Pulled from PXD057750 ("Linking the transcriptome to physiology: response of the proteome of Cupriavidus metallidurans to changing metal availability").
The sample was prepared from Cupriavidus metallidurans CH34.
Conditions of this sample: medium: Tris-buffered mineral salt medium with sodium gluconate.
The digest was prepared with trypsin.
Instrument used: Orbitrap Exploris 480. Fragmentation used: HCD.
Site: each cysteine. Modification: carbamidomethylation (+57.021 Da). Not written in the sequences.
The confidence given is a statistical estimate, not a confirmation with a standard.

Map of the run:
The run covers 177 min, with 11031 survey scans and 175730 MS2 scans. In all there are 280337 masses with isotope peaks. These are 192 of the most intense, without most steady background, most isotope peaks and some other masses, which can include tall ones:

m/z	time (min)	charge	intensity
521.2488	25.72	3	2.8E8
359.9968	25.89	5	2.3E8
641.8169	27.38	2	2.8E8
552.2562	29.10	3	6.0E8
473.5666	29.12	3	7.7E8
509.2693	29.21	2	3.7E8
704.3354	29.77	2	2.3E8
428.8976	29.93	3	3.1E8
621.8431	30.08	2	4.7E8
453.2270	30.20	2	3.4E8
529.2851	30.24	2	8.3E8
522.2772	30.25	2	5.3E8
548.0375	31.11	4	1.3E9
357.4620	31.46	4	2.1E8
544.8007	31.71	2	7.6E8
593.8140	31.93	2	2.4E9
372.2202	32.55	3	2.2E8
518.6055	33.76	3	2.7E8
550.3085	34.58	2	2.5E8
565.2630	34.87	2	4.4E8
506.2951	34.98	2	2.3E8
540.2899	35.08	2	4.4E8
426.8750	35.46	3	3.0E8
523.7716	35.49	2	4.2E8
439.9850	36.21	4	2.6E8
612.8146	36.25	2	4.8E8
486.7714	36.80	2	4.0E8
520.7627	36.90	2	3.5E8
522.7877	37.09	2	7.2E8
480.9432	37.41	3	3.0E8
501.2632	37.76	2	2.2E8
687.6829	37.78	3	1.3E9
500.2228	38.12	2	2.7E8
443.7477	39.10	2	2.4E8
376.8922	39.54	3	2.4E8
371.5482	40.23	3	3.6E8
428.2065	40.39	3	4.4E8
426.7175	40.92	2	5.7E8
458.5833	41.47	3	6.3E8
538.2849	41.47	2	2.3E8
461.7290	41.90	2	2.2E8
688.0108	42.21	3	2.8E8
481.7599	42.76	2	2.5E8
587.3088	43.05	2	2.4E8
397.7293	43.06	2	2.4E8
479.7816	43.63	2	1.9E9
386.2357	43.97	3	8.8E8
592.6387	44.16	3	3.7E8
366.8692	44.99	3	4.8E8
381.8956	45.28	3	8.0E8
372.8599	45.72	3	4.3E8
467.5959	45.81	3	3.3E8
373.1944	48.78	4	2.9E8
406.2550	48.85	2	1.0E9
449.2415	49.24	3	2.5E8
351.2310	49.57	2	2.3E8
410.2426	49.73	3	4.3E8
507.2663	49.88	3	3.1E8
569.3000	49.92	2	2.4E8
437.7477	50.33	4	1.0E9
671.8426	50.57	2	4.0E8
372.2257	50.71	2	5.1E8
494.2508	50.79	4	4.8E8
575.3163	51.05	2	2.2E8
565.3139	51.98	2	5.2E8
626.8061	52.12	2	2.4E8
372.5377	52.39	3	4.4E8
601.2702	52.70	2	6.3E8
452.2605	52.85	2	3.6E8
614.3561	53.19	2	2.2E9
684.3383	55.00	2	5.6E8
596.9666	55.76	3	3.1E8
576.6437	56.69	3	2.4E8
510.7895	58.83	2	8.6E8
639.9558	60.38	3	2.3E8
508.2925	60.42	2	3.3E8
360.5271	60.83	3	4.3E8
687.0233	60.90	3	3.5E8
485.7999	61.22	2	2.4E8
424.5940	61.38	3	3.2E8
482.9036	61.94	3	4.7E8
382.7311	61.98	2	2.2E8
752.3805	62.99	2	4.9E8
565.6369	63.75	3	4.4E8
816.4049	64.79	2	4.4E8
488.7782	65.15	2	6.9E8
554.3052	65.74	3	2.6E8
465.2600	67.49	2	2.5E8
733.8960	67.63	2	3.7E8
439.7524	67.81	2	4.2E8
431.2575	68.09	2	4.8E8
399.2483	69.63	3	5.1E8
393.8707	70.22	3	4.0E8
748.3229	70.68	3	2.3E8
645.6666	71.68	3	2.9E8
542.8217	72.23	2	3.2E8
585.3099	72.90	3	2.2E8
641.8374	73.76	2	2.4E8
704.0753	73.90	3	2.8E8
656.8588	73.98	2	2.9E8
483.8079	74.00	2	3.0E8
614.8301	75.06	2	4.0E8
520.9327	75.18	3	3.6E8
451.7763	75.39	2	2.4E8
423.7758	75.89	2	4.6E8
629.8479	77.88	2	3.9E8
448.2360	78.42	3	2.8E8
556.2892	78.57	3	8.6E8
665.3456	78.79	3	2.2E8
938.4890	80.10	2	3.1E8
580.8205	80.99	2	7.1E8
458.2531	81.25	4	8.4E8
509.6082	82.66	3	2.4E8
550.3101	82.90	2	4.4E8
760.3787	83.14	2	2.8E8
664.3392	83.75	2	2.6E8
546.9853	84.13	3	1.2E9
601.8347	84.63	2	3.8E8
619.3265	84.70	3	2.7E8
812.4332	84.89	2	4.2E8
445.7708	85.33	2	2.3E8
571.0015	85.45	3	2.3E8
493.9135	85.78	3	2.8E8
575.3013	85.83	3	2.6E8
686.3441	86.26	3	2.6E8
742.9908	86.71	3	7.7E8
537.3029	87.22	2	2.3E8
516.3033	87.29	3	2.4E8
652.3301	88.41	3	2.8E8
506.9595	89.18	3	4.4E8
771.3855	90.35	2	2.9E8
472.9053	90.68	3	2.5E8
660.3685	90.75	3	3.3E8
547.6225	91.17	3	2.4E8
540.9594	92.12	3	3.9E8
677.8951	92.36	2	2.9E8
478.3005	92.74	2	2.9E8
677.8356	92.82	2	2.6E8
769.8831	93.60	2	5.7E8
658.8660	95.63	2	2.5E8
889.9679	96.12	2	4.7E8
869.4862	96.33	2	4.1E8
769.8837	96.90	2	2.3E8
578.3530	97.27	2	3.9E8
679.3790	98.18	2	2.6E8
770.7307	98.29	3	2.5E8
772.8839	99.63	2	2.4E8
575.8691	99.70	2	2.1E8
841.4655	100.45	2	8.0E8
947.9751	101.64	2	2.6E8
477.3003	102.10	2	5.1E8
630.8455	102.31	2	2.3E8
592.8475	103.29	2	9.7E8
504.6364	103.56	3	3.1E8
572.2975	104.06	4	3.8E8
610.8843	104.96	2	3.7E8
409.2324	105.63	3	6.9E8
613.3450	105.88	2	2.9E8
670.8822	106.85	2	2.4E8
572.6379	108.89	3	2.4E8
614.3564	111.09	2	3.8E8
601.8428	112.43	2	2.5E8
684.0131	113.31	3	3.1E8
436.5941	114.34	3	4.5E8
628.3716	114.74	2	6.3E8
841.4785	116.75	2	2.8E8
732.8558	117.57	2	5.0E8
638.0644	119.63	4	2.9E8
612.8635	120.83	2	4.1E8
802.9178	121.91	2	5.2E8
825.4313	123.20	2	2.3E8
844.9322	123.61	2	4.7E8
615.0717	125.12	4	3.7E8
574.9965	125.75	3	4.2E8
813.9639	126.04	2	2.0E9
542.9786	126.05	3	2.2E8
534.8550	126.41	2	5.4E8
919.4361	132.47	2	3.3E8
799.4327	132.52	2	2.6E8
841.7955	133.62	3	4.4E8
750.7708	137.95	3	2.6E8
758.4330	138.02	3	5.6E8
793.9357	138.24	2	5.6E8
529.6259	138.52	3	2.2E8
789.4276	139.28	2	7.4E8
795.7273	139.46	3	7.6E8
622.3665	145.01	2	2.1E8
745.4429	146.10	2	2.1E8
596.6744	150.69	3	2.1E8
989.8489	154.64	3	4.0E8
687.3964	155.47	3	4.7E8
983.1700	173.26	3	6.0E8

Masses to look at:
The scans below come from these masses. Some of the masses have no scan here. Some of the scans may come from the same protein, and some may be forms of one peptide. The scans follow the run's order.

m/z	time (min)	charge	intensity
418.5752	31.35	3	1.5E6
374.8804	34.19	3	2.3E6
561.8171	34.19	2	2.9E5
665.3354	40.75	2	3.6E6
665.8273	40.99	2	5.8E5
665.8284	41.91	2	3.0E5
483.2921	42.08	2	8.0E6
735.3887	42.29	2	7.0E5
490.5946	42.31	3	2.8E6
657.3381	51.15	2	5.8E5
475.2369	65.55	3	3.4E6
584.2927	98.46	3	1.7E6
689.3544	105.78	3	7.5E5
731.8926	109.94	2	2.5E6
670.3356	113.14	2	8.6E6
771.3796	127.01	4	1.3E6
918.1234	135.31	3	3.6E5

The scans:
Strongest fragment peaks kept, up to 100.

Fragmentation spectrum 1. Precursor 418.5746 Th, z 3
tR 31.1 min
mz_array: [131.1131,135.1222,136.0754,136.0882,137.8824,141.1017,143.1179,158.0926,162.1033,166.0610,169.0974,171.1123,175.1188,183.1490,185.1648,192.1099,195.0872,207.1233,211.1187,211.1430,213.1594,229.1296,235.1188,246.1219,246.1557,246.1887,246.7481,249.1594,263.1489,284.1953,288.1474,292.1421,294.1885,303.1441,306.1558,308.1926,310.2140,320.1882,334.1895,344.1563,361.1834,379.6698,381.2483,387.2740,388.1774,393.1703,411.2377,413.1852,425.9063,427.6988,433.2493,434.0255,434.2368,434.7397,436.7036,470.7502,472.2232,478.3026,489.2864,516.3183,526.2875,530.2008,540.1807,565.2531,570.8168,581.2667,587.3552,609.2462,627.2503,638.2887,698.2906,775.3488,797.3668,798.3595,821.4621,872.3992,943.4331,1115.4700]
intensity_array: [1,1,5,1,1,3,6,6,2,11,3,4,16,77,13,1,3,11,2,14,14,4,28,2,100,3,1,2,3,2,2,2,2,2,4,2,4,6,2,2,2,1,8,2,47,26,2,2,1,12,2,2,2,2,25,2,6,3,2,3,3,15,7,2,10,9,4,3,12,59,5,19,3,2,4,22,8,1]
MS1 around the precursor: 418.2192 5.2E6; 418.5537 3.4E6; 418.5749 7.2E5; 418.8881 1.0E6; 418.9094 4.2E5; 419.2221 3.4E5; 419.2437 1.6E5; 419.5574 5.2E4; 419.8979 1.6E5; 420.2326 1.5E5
Candidate sequences:
  LYRPHAEIVR: probable, 90%
Matched peaks: y1 (175.1188) | y3 (387.2740) | y4 (516.3183) | y5 (587.3552) | y7 (821.4621) | y7²⁺ (411.2377) | y8²⁺ (489.2864) | y9²⁺ (570.8168) | b3 (433.2493) | b5²⁺ (334.1895) | y1-NH3 (158.0926) | a2 (249.1594) | immonium Y (136.0754)

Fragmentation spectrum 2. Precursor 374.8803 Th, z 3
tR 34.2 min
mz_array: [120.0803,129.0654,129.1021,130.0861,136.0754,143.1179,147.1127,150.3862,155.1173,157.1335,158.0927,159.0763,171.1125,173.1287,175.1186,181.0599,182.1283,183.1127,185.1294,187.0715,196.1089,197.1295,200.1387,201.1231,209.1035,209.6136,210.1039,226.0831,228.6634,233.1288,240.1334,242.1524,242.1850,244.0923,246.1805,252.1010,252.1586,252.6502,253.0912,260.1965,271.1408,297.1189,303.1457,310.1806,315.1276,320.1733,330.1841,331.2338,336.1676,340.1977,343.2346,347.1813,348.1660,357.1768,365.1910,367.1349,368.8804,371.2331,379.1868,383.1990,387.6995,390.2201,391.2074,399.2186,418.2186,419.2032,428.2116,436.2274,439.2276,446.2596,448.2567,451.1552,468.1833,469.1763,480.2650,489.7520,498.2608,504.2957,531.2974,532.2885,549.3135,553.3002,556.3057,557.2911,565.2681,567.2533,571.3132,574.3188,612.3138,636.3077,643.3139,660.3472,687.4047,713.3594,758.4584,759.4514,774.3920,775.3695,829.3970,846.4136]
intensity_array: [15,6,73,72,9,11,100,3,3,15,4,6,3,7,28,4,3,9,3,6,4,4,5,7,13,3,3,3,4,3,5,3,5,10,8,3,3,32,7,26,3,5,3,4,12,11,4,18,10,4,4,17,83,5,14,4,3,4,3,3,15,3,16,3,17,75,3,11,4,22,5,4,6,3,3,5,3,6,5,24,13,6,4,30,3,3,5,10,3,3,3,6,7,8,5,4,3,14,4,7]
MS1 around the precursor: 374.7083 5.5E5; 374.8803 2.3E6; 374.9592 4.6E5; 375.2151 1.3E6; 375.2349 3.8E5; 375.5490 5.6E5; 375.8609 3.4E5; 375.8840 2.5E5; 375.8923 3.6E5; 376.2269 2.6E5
Candidate sequences:
  QVHALQDAIK: secure, 99%
Matched peaks: y1 (147.1127) | y2 (260.1965) | y3 (331.2338) | y4 (446.2596) | y5 (574.3188) | y6 (687.4047) | y8²⁺ (448.2567) | b3 (365.1910) | b4 (436.2274) | b5 (549.3135) | y1-H2O (129.1021) | y1-NH3 (130.0861) | y2-H2O (242.1850) | y5-H2O (556.3057) | y5-NH3 (557.2911) | b3-H2O (347.1813) | b3-NH3 (348.1660) | b4-H2O (418.2186) | b4-NH3 (419.2032) | b4-H2O²⁺ (209.6136) | b4-NH3²⁺ (210.1039) | b5-H2O (531.2974) | b5-NH3 (532.2885) | b6-NH3 (660.3472) | b6-H2O²⁺ (330.1841) | b7-H2O (774.3920) | b7-NH3 (775.3695) | b7-H2O²⁺ (387.6995) | b8-NH3 (846.4136) | a2 (200.1387) | prec-H2O³⁺ (368.8804) | internal AL-CO (157.1335) | internal DA-CO (159.0763) | internal AL (185.1294) | internal DA (187.0715) | internal HA (209.1035) | internal QD (244.0923) | internal QDA (315.1276) | internal LQD (357.1768) | internal ALQD (428.2116)

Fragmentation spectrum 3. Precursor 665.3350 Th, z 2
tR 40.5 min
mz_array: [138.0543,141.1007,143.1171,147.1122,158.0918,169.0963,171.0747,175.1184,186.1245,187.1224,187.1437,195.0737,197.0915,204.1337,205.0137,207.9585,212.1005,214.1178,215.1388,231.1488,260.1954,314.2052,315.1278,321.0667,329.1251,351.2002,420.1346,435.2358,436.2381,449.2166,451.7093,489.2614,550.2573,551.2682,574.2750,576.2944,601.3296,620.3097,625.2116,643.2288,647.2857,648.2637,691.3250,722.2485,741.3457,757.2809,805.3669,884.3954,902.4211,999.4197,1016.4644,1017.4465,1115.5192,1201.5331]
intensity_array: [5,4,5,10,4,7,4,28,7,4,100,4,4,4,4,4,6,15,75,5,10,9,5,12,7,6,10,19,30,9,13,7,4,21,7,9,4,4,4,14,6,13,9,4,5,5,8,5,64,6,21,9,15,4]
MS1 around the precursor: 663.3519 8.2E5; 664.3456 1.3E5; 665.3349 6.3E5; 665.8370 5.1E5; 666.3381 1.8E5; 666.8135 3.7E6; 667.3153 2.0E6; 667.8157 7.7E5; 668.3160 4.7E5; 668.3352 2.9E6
Candidate sequences:
  TLVNPNDSNDLK: secure, 99%
Matched peaks: y1 (147.1122) | y2 (260.1954) | y4 (489.2614) | y5 (576.2944) | y6 (691.3250) | y7 (805.3669) | y8 (902.4211) | y8²⁺ (451.7093) | y9 (1016.4644) | y10 (1115.5192) | b2 (215.1388) | b3 (314.2052) | y8-H2O (884.3954) | y9-NH3 (999.4197) | a2 (187.1437) | internal VN-CO (186.1245) | internal NP (212.1005) | internal VN (214.1178) | internal PNDSND (643.2288)

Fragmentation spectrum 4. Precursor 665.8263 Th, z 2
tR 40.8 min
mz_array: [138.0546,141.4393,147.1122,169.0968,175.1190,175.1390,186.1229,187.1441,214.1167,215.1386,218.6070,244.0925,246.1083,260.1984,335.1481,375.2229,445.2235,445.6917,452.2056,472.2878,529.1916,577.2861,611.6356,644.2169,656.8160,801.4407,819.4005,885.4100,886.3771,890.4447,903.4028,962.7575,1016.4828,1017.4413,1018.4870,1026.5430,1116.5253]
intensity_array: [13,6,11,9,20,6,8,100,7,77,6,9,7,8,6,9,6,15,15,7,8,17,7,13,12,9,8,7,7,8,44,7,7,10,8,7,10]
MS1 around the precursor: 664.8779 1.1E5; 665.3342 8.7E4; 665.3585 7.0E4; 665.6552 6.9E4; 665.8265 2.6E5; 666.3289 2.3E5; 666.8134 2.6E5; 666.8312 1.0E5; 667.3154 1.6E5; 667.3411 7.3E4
Against scan 3, the neutral mass is about 0.98 Da heavier. The peaks in common include scan 3's b2, y1 and y2. Moved by the same mass, divided by the ion's charge: that scan's y5 to 577.2861, y8 to 903.4028, y8²⁺ to 452.2056, y9 to 1017.4413, y10 to 1116.5253.
Candidate sequences:
  TLVNPNDSN(+0.98)DLK: probable, 95%
Matched peaks: y1 (147.1122) | y2 (260.1984) | y3 (375.2229) | y5 (577.2861) | y8 (903.4028) | y8²⁺ (452.2056) | y9 (1017.4413) | y10 (1116.5253) | b2 (215.1386) | y8-NH3 (886.3771) | a2 (187.1441) | prec-H2O²⁺ (656.8160) | internal VN-CO (186.1229) | internal VN (214.1167) | internal PNDSN(+0.98) (529.1916) | internal PNDSN(+0.98)D (644.2169)

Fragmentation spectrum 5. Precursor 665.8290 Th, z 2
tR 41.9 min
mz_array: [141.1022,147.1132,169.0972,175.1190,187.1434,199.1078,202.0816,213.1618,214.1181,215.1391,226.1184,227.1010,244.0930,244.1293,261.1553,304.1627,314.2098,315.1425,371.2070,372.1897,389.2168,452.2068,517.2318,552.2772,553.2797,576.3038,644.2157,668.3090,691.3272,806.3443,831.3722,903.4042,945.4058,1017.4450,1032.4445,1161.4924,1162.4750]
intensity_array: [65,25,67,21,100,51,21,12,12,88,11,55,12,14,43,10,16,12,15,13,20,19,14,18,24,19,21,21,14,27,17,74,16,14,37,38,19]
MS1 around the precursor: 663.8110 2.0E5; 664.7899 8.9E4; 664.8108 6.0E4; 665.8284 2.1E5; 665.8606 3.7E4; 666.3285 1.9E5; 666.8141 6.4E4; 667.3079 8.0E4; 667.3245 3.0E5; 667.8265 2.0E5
The same precursor as scan 4. A modification may sit on another residue here, which would move the fragments between the two sites. Shared peaks include that scan's b2, y1, y8, y8²⁺ and y9.
Candidate sequences:
  TLVNPN(+0.98)DSNDLK: secure, 98%
Matched peaks: y1 (147.1132) | y5 (576.3038) | y6 (691.3272) | y7 (806.3443) | y8 (903.4042) | y8²⁺ (452.2068) | y9 (1017.4450) | b2 (215.1391) | b3 (314.2098) | a2 (187.1434) | internal PN(+0.98)DSND (644.2157)

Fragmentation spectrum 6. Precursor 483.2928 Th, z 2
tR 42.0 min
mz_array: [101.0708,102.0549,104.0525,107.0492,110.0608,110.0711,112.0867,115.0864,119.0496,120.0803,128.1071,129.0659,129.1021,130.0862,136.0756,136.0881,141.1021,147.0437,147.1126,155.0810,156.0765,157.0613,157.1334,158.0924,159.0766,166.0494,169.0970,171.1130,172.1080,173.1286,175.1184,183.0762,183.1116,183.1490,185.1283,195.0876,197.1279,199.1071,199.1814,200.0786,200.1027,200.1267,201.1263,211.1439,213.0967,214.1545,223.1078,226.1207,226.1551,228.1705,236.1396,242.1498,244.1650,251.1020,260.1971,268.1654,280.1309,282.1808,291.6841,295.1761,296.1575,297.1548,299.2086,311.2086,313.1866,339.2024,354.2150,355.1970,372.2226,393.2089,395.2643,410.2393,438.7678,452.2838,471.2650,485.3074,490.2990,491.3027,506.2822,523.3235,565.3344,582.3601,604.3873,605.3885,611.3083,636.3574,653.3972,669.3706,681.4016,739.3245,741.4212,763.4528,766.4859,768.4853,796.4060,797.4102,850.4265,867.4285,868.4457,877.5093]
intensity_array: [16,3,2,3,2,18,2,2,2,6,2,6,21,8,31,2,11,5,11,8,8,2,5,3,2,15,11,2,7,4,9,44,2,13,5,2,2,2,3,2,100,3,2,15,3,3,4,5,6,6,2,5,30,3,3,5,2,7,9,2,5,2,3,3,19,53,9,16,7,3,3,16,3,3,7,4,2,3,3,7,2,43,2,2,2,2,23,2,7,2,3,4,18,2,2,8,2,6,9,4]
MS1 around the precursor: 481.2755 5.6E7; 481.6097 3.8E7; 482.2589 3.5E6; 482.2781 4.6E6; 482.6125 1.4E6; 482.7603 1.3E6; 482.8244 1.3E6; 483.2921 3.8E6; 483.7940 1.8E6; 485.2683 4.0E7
Candidate sequences:
  AQLAPLQPK: secure, 99%
Matched peaks: y1 (147.1126) | y2 (244.1650) | y3 (372.2226) | y4 (485.3074) | y5 (582.3601) | y5²⁺ (291.6841) | y6 (653.3972) | y7 (766.4859) | b2 (200.1027) | b3 (313.1866) | y1-H2O (129.1021) | y1-NH3 (130.0862) | y2-H2O (226.1551) | y3-H2O (354.2150) | y3-NH3 (355.1970) | y5-NH3 (565.3344) | y8-NH3 (877.5093) | b2-NH3 (183.0762) | b3-H2O (295.1761) | b3-NH3 (296.1575) | a2 (172.1080) | internal AP-CO (141.1021) | internal LA-CO (157.1334) | internal AP (169.0970) | internal PL-CO (183.1490) | internal LA (185.1283) | internal PL (211.1439) | internal QL-CO (214.1545) | internal QL (242.1498) | internal LAP (282.1808) | internal PLQ (339.2024) | internal LAPL (395.2643) | internal QLAP (410.2393) | immonium Q (101.0708)

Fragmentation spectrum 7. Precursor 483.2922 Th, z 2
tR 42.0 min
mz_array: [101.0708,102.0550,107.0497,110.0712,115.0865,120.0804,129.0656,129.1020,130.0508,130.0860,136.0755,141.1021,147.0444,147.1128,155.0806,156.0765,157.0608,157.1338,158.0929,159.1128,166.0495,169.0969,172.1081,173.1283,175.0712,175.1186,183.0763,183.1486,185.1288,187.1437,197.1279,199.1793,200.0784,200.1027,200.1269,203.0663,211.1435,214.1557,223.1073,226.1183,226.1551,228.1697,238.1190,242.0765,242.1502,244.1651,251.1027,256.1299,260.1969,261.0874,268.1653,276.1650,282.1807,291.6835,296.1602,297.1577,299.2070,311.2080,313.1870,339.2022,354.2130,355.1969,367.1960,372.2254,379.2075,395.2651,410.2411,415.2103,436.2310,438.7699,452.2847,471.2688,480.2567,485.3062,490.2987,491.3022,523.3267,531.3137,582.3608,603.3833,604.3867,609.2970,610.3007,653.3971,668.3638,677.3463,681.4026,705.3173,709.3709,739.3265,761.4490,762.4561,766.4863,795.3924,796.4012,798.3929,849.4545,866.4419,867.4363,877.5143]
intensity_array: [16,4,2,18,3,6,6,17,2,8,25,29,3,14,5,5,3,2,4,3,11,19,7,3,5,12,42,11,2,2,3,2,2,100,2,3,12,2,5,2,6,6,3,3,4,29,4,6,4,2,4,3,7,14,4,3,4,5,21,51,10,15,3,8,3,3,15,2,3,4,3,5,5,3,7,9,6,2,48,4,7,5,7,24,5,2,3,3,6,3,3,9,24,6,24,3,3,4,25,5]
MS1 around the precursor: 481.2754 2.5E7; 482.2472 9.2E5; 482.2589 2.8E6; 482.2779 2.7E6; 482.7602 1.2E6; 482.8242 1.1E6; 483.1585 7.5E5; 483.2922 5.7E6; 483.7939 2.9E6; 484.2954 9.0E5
Same precursor as scan 6 and at about the same time. The peaks in common include scan 6's y1, y2, y3, y4, y5, y5²⁺, y6 and y7.
Candidate sequences:
  AQLAPLQPK: secure, 99%
Matched peaks: y1 (147.1128) | y2 (244.1651) | y3 (372.2254) | y4 (485.3062) | y5 (582.3608) | y5²⁺ (291.6835) | y6 (653.3971) | y7 (766.4863) | b2 (200.1027) | b3 (313.1870) | y1-H2O (129.1020) | y1-NH3 (130.0860) | y2-H2O (226.1551) | y3-H2O (354.2130) | y3-NH3 (355.1969) | y8-NH3 (877.5143) | b2-NH3 (183.0763) | b3-NH3 (296.1602) | b4-NH3 (367.1960) | a2 (172.1081) | internal LAP (282.1807) | internal PLQ (339.2022) | internal LAPL (395.2651) | internal QLAP (410.2411) | immonium Q (101.0708)

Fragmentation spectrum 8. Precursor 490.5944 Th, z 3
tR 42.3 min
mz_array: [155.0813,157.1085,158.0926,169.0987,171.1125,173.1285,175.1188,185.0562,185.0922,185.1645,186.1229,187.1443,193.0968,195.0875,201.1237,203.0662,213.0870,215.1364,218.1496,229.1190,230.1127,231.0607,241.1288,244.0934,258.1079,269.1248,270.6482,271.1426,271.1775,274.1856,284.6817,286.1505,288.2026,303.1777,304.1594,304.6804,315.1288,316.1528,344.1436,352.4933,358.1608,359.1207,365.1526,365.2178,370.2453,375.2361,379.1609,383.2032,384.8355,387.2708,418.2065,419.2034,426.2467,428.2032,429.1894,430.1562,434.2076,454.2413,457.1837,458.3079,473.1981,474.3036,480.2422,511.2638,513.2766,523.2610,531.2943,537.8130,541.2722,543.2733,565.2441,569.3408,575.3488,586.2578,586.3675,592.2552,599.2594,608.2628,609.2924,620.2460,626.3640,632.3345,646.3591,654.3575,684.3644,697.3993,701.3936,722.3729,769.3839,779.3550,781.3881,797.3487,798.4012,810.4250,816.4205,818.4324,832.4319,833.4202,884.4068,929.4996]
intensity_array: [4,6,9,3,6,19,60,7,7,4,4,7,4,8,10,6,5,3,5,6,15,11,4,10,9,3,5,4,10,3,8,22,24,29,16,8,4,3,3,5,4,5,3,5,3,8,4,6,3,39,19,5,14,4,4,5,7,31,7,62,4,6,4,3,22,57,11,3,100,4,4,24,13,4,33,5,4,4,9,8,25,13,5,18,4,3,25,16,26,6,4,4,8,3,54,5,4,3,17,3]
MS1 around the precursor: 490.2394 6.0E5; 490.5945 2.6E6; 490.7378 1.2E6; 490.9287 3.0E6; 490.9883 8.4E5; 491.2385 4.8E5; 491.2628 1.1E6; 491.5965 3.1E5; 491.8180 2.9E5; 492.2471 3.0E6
Candidate sequences:
  REPASIDDQAVIR: secure, 99%
Matched peaks: y1 (175.1188) | y2 (288.2026) | y3 (387.2708) | y4 (458.3079) | y5 (586.3675) | y6 (701.3936) | y7 (816.4205) | y8 (929.4996) | b2 (286.1505) | b3 (383.2032) | b4 (454.2413) | b5 (541.2722) | b5²⁺ (271.1426) | b6 (654.3575) | b7 (769.3839) | b8 (884.4068) | y1-H2O (157.1085) | y1-NH3 (158.0926) | y2-NH3 (271.1775) | y3-NH3 (370.2453) | y5-NH3 (569.3408) | y6-NH3 (684.3644) | b2-NH3 (269.1248) | b5-H2O (523.2610) | a4 (426.2467) | a5 (513.2766) | a6 (626.3640) | internal PA (169.0987) | internal AV (171.1125) | internal SI-CO (173.1285) | internal SI (201.1237) | internal DD-CO (203.0662) | internal ID (229.1190) | internal DD (231.0607) | internal DQ (244.0934) | internal DQA (315.1288) | internal SID (316.1528) | internal IDD (344.1436) | internal DDQ (359.1207) | internal DDQA (430.1562)

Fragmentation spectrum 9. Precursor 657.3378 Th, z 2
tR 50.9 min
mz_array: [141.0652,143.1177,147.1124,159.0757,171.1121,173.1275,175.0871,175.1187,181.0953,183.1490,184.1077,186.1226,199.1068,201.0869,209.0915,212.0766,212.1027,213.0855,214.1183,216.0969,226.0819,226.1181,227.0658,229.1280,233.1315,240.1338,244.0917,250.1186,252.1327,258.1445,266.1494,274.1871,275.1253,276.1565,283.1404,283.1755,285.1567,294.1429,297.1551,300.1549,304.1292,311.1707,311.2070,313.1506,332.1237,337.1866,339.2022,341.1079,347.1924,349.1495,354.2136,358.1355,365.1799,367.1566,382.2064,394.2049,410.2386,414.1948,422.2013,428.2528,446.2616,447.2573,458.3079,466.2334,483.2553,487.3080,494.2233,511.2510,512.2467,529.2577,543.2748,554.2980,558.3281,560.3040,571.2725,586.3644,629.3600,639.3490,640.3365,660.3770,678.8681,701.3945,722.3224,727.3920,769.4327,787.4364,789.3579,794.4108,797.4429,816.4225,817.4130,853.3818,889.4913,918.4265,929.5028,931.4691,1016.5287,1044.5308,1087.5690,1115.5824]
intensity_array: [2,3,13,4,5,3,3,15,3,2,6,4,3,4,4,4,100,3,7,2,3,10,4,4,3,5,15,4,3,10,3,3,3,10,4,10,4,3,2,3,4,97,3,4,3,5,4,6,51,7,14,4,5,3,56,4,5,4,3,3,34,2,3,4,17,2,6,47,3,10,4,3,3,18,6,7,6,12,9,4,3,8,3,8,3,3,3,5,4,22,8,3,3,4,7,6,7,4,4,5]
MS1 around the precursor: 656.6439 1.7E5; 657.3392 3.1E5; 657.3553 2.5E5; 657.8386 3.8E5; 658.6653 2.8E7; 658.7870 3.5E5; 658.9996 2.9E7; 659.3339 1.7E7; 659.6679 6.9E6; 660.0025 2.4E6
Against scan 8, this peptide measures about 156.10 Da lighter. The peaks in common include scan 8's y1, y4, y5, y6, y7 and y8.
Candidate sequences:
  EPASIDDQAVIR: probable, 90%
Matched peaks: y1 (175.1187) | y4 (458.3079) | y5 (586.3644) | y6 (701.3945) | y7 (816.4225) | y8 (929.5028) | y9 (1016.5287) | y10 (1087.5690) | b2-H2O (209.0915) | b4-H2O (367.1566) | a2 (199.1068)

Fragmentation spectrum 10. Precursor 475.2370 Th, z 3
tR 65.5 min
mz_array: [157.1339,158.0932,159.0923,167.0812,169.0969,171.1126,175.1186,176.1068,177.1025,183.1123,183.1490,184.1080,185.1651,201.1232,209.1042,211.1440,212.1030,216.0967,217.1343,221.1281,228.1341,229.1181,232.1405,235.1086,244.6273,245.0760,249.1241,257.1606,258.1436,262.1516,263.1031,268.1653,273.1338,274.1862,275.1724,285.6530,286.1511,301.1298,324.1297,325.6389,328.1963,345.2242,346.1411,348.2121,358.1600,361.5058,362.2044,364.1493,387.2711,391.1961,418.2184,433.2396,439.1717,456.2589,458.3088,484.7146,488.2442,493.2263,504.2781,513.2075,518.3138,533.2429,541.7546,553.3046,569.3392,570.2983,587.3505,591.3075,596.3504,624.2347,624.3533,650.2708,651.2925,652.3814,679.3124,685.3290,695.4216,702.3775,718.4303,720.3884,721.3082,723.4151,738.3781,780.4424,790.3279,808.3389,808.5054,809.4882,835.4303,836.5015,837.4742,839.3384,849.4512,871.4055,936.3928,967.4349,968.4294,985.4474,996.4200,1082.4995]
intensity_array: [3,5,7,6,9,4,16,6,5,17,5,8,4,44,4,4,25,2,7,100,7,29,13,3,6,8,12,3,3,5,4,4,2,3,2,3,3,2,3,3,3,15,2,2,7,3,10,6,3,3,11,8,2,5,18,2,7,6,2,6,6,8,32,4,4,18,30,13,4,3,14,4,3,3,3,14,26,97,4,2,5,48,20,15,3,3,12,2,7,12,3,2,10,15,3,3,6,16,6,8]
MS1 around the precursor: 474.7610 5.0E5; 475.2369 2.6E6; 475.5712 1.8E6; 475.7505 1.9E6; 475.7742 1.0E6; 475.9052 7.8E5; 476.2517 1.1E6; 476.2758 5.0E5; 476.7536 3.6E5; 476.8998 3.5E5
Candidate sequences:
  LDLPNWDHASQK: secure, 99%
Matched peaks: y2 (275.1724) | y3 (362.2044) | y4 (433.2396) | y5 (570.2983) | y5²⁺ (285.6530) | y6 (685.3290) | y7 (871.4055) | y8 (985.4474) | y8²⁺ (493.2263) | y9 (1082.4995) | y9²⁺ (541.7546) | y9³⁺ (361.5058) | b2 (229.1181) | y2-H2O (257.1606) | y2-NH3 (258.1436) | y8-H2O (967.4349) | y8-NH3 (968.4294) | y8-NH3²⁺ (484.7146) | y9-NH3²⁺ (533.2429) | a2 (201.1232) | internal DHA (324.1297) | internal WDH (439.1717) | internal PNWD (513.2075) | internal PNWDH (650.2708) | internal PNWDHA (721.3082) | immonium W (159.0923)
Another precursor seems to contribute: TFDELIGR (2+), giving y1 (175.1186) | y2 (232.1405) | b2 (249.1241) | y3 (345.2242) | b3 (364.1493) | y4 (458.3088) | y5 (587.3505) | y6 (702.3775) | y7 (849.4512)

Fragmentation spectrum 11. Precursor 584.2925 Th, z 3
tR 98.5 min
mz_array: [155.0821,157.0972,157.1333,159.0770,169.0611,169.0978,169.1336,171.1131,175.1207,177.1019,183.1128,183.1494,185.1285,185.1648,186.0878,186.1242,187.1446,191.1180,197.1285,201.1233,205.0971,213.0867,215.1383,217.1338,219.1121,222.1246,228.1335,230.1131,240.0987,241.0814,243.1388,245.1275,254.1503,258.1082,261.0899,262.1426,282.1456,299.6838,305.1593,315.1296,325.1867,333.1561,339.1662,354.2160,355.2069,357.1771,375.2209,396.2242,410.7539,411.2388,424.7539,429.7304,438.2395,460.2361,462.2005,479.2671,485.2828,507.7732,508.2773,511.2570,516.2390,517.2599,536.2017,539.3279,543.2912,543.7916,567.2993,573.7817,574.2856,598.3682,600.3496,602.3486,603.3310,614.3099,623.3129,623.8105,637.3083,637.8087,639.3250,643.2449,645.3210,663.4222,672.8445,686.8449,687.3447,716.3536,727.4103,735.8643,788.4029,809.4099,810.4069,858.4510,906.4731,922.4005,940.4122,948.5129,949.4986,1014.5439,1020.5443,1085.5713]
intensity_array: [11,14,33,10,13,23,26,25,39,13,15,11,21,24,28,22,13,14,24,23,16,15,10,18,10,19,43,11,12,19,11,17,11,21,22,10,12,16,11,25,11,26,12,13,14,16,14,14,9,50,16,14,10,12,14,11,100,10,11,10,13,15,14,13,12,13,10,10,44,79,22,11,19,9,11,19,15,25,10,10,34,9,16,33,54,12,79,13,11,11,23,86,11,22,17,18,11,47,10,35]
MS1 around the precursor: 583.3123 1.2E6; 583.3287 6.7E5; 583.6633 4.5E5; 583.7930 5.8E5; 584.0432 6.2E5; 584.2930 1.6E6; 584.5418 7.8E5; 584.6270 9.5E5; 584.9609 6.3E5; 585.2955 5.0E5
Candidate sequences: unassigned

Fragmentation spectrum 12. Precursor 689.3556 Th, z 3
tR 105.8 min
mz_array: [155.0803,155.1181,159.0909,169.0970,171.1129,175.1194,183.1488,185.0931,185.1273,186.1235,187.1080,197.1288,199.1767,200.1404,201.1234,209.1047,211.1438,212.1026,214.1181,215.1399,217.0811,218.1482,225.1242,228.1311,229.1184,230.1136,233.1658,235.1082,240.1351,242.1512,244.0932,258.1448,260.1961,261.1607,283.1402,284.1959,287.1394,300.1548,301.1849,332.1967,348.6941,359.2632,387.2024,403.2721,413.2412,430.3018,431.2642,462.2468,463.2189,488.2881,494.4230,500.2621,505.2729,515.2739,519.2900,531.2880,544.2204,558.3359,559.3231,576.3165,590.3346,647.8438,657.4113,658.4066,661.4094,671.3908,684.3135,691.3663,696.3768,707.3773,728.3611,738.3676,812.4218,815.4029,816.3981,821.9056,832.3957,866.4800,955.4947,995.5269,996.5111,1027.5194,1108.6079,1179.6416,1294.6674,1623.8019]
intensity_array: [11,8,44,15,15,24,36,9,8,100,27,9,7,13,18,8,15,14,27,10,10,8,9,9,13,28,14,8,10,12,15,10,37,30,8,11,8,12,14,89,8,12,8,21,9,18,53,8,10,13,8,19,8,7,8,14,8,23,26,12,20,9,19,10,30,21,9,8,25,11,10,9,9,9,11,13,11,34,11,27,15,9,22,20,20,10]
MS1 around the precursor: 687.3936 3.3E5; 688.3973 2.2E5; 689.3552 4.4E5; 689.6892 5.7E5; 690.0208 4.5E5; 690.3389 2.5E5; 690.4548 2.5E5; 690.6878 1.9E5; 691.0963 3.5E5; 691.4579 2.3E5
Candidate sequences:
  NVTQTDLDALEGLHAELAR: secure, 99%
Matched peaks: y1 (175.1194) | y4 (488.2881) | y5 (559.3231) | y6 (696.3768) | y6²⁺ (348.6941) | y8 (866.4800) | y9 (995.5269) | y10 (1108.6079) | y11 (1179.6416) | y11²⁺ (590.3346) | y12 (1294.6674) | y12²⁺ (647.8438) | y15 (1623.8019) | y15²⁺ (812.4218) | b2 (214.1181) | a2 (186.1235) | internal LDA (300.1548) | internal LDAL (413.2412)

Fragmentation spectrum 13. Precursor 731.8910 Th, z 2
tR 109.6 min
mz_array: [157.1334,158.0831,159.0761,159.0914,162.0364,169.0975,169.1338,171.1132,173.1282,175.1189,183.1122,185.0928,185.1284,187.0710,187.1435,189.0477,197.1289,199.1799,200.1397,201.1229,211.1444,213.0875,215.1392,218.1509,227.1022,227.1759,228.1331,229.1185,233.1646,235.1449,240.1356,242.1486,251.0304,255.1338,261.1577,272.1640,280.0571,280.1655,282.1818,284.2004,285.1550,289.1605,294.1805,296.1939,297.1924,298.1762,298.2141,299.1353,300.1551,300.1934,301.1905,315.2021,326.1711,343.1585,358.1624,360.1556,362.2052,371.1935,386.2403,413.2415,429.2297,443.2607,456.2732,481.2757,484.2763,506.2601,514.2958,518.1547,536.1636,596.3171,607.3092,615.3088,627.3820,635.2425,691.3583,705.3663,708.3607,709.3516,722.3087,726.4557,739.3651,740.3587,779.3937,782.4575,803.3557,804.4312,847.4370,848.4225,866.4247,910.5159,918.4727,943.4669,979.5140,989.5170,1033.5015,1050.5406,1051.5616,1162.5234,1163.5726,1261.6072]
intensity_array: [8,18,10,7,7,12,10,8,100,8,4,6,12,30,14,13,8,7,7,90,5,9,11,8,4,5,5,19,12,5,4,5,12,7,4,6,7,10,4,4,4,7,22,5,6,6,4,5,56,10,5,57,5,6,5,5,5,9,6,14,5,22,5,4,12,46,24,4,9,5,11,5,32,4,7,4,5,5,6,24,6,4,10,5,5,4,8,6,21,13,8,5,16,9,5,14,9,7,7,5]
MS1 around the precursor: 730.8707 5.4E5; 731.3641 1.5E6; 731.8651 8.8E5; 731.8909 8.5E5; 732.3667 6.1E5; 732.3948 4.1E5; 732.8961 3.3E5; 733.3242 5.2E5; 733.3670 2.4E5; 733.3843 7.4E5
Candidate sequences:
  DALLALSATTPDFK: secure, 99%
Matched peaks: y2 (294.1805) | y4 (506.2601) | y5 (607.3092) | y6 (708.3607) | y7 (779.3937) | y8 (866.4247) | y9 (979.5140) | y10 (1050.5406) | b2 (187.0710) | b3 (300.1551) | b4 (413.2415) | b5 (484.2763) | y8-H2O (848.4225) | a2 (159.0761) | a3 (272.1640) | internal ALL (298.2141) | internal PDF (360.1556) | internal ATTP (371.1935)
Another precursor seems to contribute: TIFIAAGVGSFQPR (2+), giving y1 (175.1189) | b2 (215.1392) | b3 (362.2052) | y8 (847.4370) | y9 (918.4727) | y10 (989.5170)

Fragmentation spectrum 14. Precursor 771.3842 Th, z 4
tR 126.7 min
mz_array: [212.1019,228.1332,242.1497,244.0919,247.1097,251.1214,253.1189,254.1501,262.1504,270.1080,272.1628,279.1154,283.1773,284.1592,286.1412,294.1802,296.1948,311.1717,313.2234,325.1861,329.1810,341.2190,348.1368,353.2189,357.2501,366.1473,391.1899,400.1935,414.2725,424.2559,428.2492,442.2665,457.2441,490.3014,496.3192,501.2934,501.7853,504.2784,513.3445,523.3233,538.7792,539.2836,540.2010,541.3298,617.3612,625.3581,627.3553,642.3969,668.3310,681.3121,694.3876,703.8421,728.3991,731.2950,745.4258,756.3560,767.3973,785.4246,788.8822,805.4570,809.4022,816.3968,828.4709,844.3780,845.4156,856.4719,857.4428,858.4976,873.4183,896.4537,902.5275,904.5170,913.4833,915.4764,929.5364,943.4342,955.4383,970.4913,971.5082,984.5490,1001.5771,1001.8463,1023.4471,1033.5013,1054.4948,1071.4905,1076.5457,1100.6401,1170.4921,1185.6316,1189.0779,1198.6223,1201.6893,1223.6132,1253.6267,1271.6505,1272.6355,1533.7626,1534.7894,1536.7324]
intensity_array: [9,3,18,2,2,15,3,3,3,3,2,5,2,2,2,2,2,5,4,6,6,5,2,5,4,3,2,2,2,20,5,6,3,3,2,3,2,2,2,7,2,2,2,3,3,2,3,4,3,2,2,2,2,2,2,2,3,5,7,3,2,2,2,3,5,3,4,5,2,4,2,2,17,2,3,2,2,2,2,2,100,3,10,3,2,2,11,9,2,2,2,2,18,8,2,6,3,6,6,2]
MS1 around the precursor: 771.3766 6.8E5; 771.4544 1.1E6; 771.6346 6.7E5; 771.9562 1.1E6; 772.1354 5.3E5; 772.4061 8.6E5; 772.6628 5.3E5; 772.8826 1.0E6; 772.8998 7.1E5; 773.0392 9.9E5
Candidate sequences:
  FMSLQVISEDHYVPNVFYGAGTHTLTR: probable, 90%
Matched peaks: y4 (490.3014) | y5 (627.3553) | y6 (728.3991) | y7 (785.4246) | y9 (913.4833) | y9²⁺ (457.2441) | y10 (1076.5457) | y10²⁺ (538.7792) | y11 (1223.6132) | y14²⁺ (767.3973) | y21²⁺ (1189.0779) | b2 (279.1154) | b3 (366.1473) | y9-NH3 (896.4537) | b3-H2O (348.1368) | a2 (251.1214) | y10²⁺ isotope (539.2836)
Another precursor seems to contribute: GLAVTVPVYPGLLSR (2+), giving b3 (242.1497) | y2 (262.1504) | b4 (341.2190) | b5 (442.2665) | b6 (541.3298) | y7 (805.4570) | y8 (904.5170) | y9 (1001.5771) | y10 (1100.6401) | y11 (1201.6893)

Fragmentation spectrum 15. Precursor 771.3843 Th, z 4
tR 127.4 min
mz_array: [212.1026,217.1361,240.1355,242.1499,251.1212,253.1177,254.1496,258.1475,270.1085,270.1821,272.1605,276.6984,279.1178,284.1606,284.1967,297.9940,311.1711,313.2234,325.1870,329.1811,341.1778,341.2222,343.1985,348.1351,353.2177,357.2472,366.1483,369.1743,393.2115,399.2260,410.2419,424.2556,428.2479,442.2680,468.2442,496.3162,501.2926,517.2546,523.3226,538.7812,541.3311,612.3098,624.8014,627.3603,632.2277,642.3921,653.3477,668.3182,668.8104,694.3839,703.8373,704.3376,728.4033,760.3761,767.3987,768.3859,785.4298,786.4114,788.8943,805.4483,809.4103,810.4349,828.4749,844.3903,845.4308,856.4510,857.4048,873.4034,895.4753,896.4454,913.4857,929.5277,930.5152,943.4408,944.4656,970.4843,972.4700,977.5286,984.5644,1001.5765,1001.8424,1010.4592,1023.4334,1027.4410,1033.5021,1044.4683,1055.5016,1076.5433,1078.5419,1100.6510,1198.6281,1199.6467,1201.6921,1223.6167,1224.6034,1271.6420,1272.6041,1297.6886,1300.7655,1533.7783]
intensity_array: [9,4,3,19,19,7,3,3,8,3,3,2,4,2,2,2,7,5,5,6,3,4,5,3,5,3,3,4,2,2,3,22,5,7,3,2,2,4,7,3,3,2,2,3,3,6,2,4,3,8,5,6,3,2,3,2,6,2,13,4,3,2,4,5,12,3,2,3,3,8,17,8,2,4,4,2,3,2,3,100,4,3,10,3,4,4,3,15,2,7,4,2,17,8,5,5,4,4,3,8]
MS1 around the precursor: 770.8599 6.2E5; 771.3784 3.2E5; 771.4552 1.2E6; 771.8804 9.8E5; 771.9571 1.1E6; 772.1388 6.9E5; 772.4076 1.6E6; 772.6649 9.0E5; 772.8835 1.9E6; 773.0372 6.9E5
The same precursor as scan 14. Recurring here: that scan's y5, y6, y7, y9, y10, y10²⁺, y11 and y14²⁺.
Candidate sequences:
  FMSLQVISEDHYVPNVFYGAGTHTLTR: probable, 90%
Matched peaks: y5 (627.3603) | y6 (728.4033) | y7 (785.4298) | y7²⁺ (393.2115) | y8 (856.4510) | y9 (913.4857) | y10 (1076.5433) | y10²⁺ (538.7812) | y11 (1223.6167) | y11²⁺ (612.3098) | y14 (1533.7783) | y14²⁺ (767.3987) | b2 (279.1178) | b3 (366.1483) | y7-NH3 (768.3859) | y9-H2O (895.4753) | y9-NH3 (896.4454) | b3-H2O (348.1351) | a2 (251.1212)
Another precursor seems to contribute: GLAVTVPVYPGLLSR (2+), giving b3 (242.1499) | b5 (442.2680) | b6 (541.3311) | y6 (642.3921) | y9 (1001.5765) | y10 (1100.6510) | y11 (1201.6921) | y12 (1300.7655)

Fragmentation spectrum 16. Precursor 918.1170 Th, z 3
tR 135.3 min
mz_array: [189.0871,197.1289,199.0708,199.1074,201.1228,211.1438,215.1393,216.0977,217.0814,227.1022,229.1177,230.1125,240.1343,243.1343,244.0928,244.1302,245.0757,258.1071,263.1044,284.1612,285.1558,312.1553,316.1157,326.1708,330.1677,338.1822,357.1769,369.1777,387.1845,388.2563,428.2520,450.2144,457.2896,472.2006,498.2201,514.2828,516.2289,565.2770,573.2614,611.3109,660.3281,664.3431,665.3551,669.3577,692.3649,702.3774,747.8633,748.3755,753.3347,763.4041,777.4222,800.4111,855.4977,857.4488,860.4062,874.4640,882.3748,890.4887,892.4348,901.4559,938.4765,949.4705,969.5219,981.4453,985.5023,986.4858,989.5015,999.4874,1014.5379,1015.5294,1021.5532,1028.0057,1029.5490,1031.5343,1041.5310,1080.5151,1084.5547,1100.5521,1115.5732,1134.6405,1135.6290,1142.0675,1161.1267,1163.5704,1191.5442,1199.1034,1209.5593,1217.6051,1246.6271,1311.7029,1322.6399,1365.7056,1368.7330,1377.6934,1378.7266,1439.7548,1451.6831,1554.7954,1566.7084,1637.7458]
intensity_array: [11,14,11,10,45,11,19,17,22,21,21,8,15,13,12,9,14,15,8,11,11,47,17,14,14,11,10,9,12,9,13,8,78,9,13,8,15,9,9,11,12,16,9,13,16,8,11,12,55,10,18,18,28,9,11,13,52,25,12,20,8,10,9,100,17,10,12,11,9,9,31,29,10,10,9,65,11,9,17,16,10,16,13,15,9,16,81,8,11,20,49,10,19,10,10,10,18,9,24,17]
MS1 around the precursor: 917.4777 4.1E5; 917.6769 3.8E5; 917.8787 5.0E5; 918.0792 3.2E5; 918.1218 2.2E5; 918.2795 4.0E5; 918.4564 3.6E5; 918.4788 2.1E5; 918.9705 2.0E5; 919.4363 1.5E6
Candidate sequences:
  DTLYSSGVFDLDAGPVTITMPDPGKR: probable, 90%
Matched peaks: y4 (457.2896) | y6 (669.3577) | y7 (800.4111) | y8 (901.4559) | y9 (1014.5379) | y10 (1115.5732) | y12 (1311.7029) | y13 (1368.7330) | y14 (1439.7548) | y15 (1554.7954) | b2 (217.0814) | b3 (330.1677) | b16 (1637.7458) | b2-H2O (199.0708) | b3-H2O (312.1553) | a2 (189.0871)
Another precursor seems to contribute: HAEQLIAEGVDIIDIGGESSRPGSAALPLDQELDR (4+), giving y5 (660.3281) | b7 (763.4041) | b9 (949.4705) | b11 (1163.5704)

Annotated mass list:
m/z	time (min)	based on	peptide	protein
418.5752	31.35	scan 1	LYRPHAEIVR	DUF1254 domain-containing protein (Q1LCP2)
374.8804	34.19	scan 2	QVHALQDAIK	DUF1254 domain-containing protein (Q1LCP2)
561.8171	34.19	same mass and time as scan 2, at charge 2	QVHALQDAIK	DUF1254 domain-containing protein (Q1LCP2)
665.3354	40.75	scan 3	TLVNPNDSNDLK	DUF1254 domain-containing protein (Q1LCP2)
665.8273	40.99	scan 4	TLVNPNDSN(+0.98)DLK	DUF1254 domain-containing protein (Q1LCP2)
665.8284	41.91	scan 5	TLVNPN(+0.98)DSNDLK	DUF1254 domain-containing protein (Q1LCP2)
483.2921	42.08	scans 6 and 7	AQLAPLQPK	metF
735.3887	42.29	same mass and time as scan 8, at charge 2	REPASIDDQAVIR	DUF1254 domain-containing protein (Q1LCP2)
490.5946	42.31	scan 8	REPASIDDQAVIR	DUF1254 domain-containing protein (Q1LCP2)
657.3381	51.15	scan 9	EPASIDDQAVIR	DUF1254 domain-containing protein (Q1LCP2)
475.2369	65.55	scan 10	LDLPNWDHASQK	DUF1254 domain-containing protein (Q1LCP2)
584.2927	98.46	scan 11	unknown	-
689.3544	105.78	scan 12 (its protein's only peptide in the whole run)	NVTQTDLDALEGLHAELAR	matR (rests on one peptide)
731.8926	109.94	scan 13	DALLALSATTPDFK	DUF1254 domain-containing protein (Q1LCP2)
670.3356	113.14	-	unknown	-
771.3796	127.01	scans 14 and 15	FMSLQVISEDHYVPNVFYGAGTHTLTR	DUF1254 domain-containing protein (Q1LCP2)
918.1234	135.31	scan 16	DTLYSSGVFDLDAGPVTITMPDPGKR	DUF1254 domain-containing protein (Q1LCP2)

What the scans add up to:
- Scans 1, 2, 3, 4, 5, 8, 9, 10, 13, 14, 15 and 16: 9 peptides of DUF1254 domain-containing protein (Rmet_5225, Q1LCP2). These scans cover residues 67-79, 83-135, 149-170, 179-190, 194-207 and 327-336 of its 348 residues.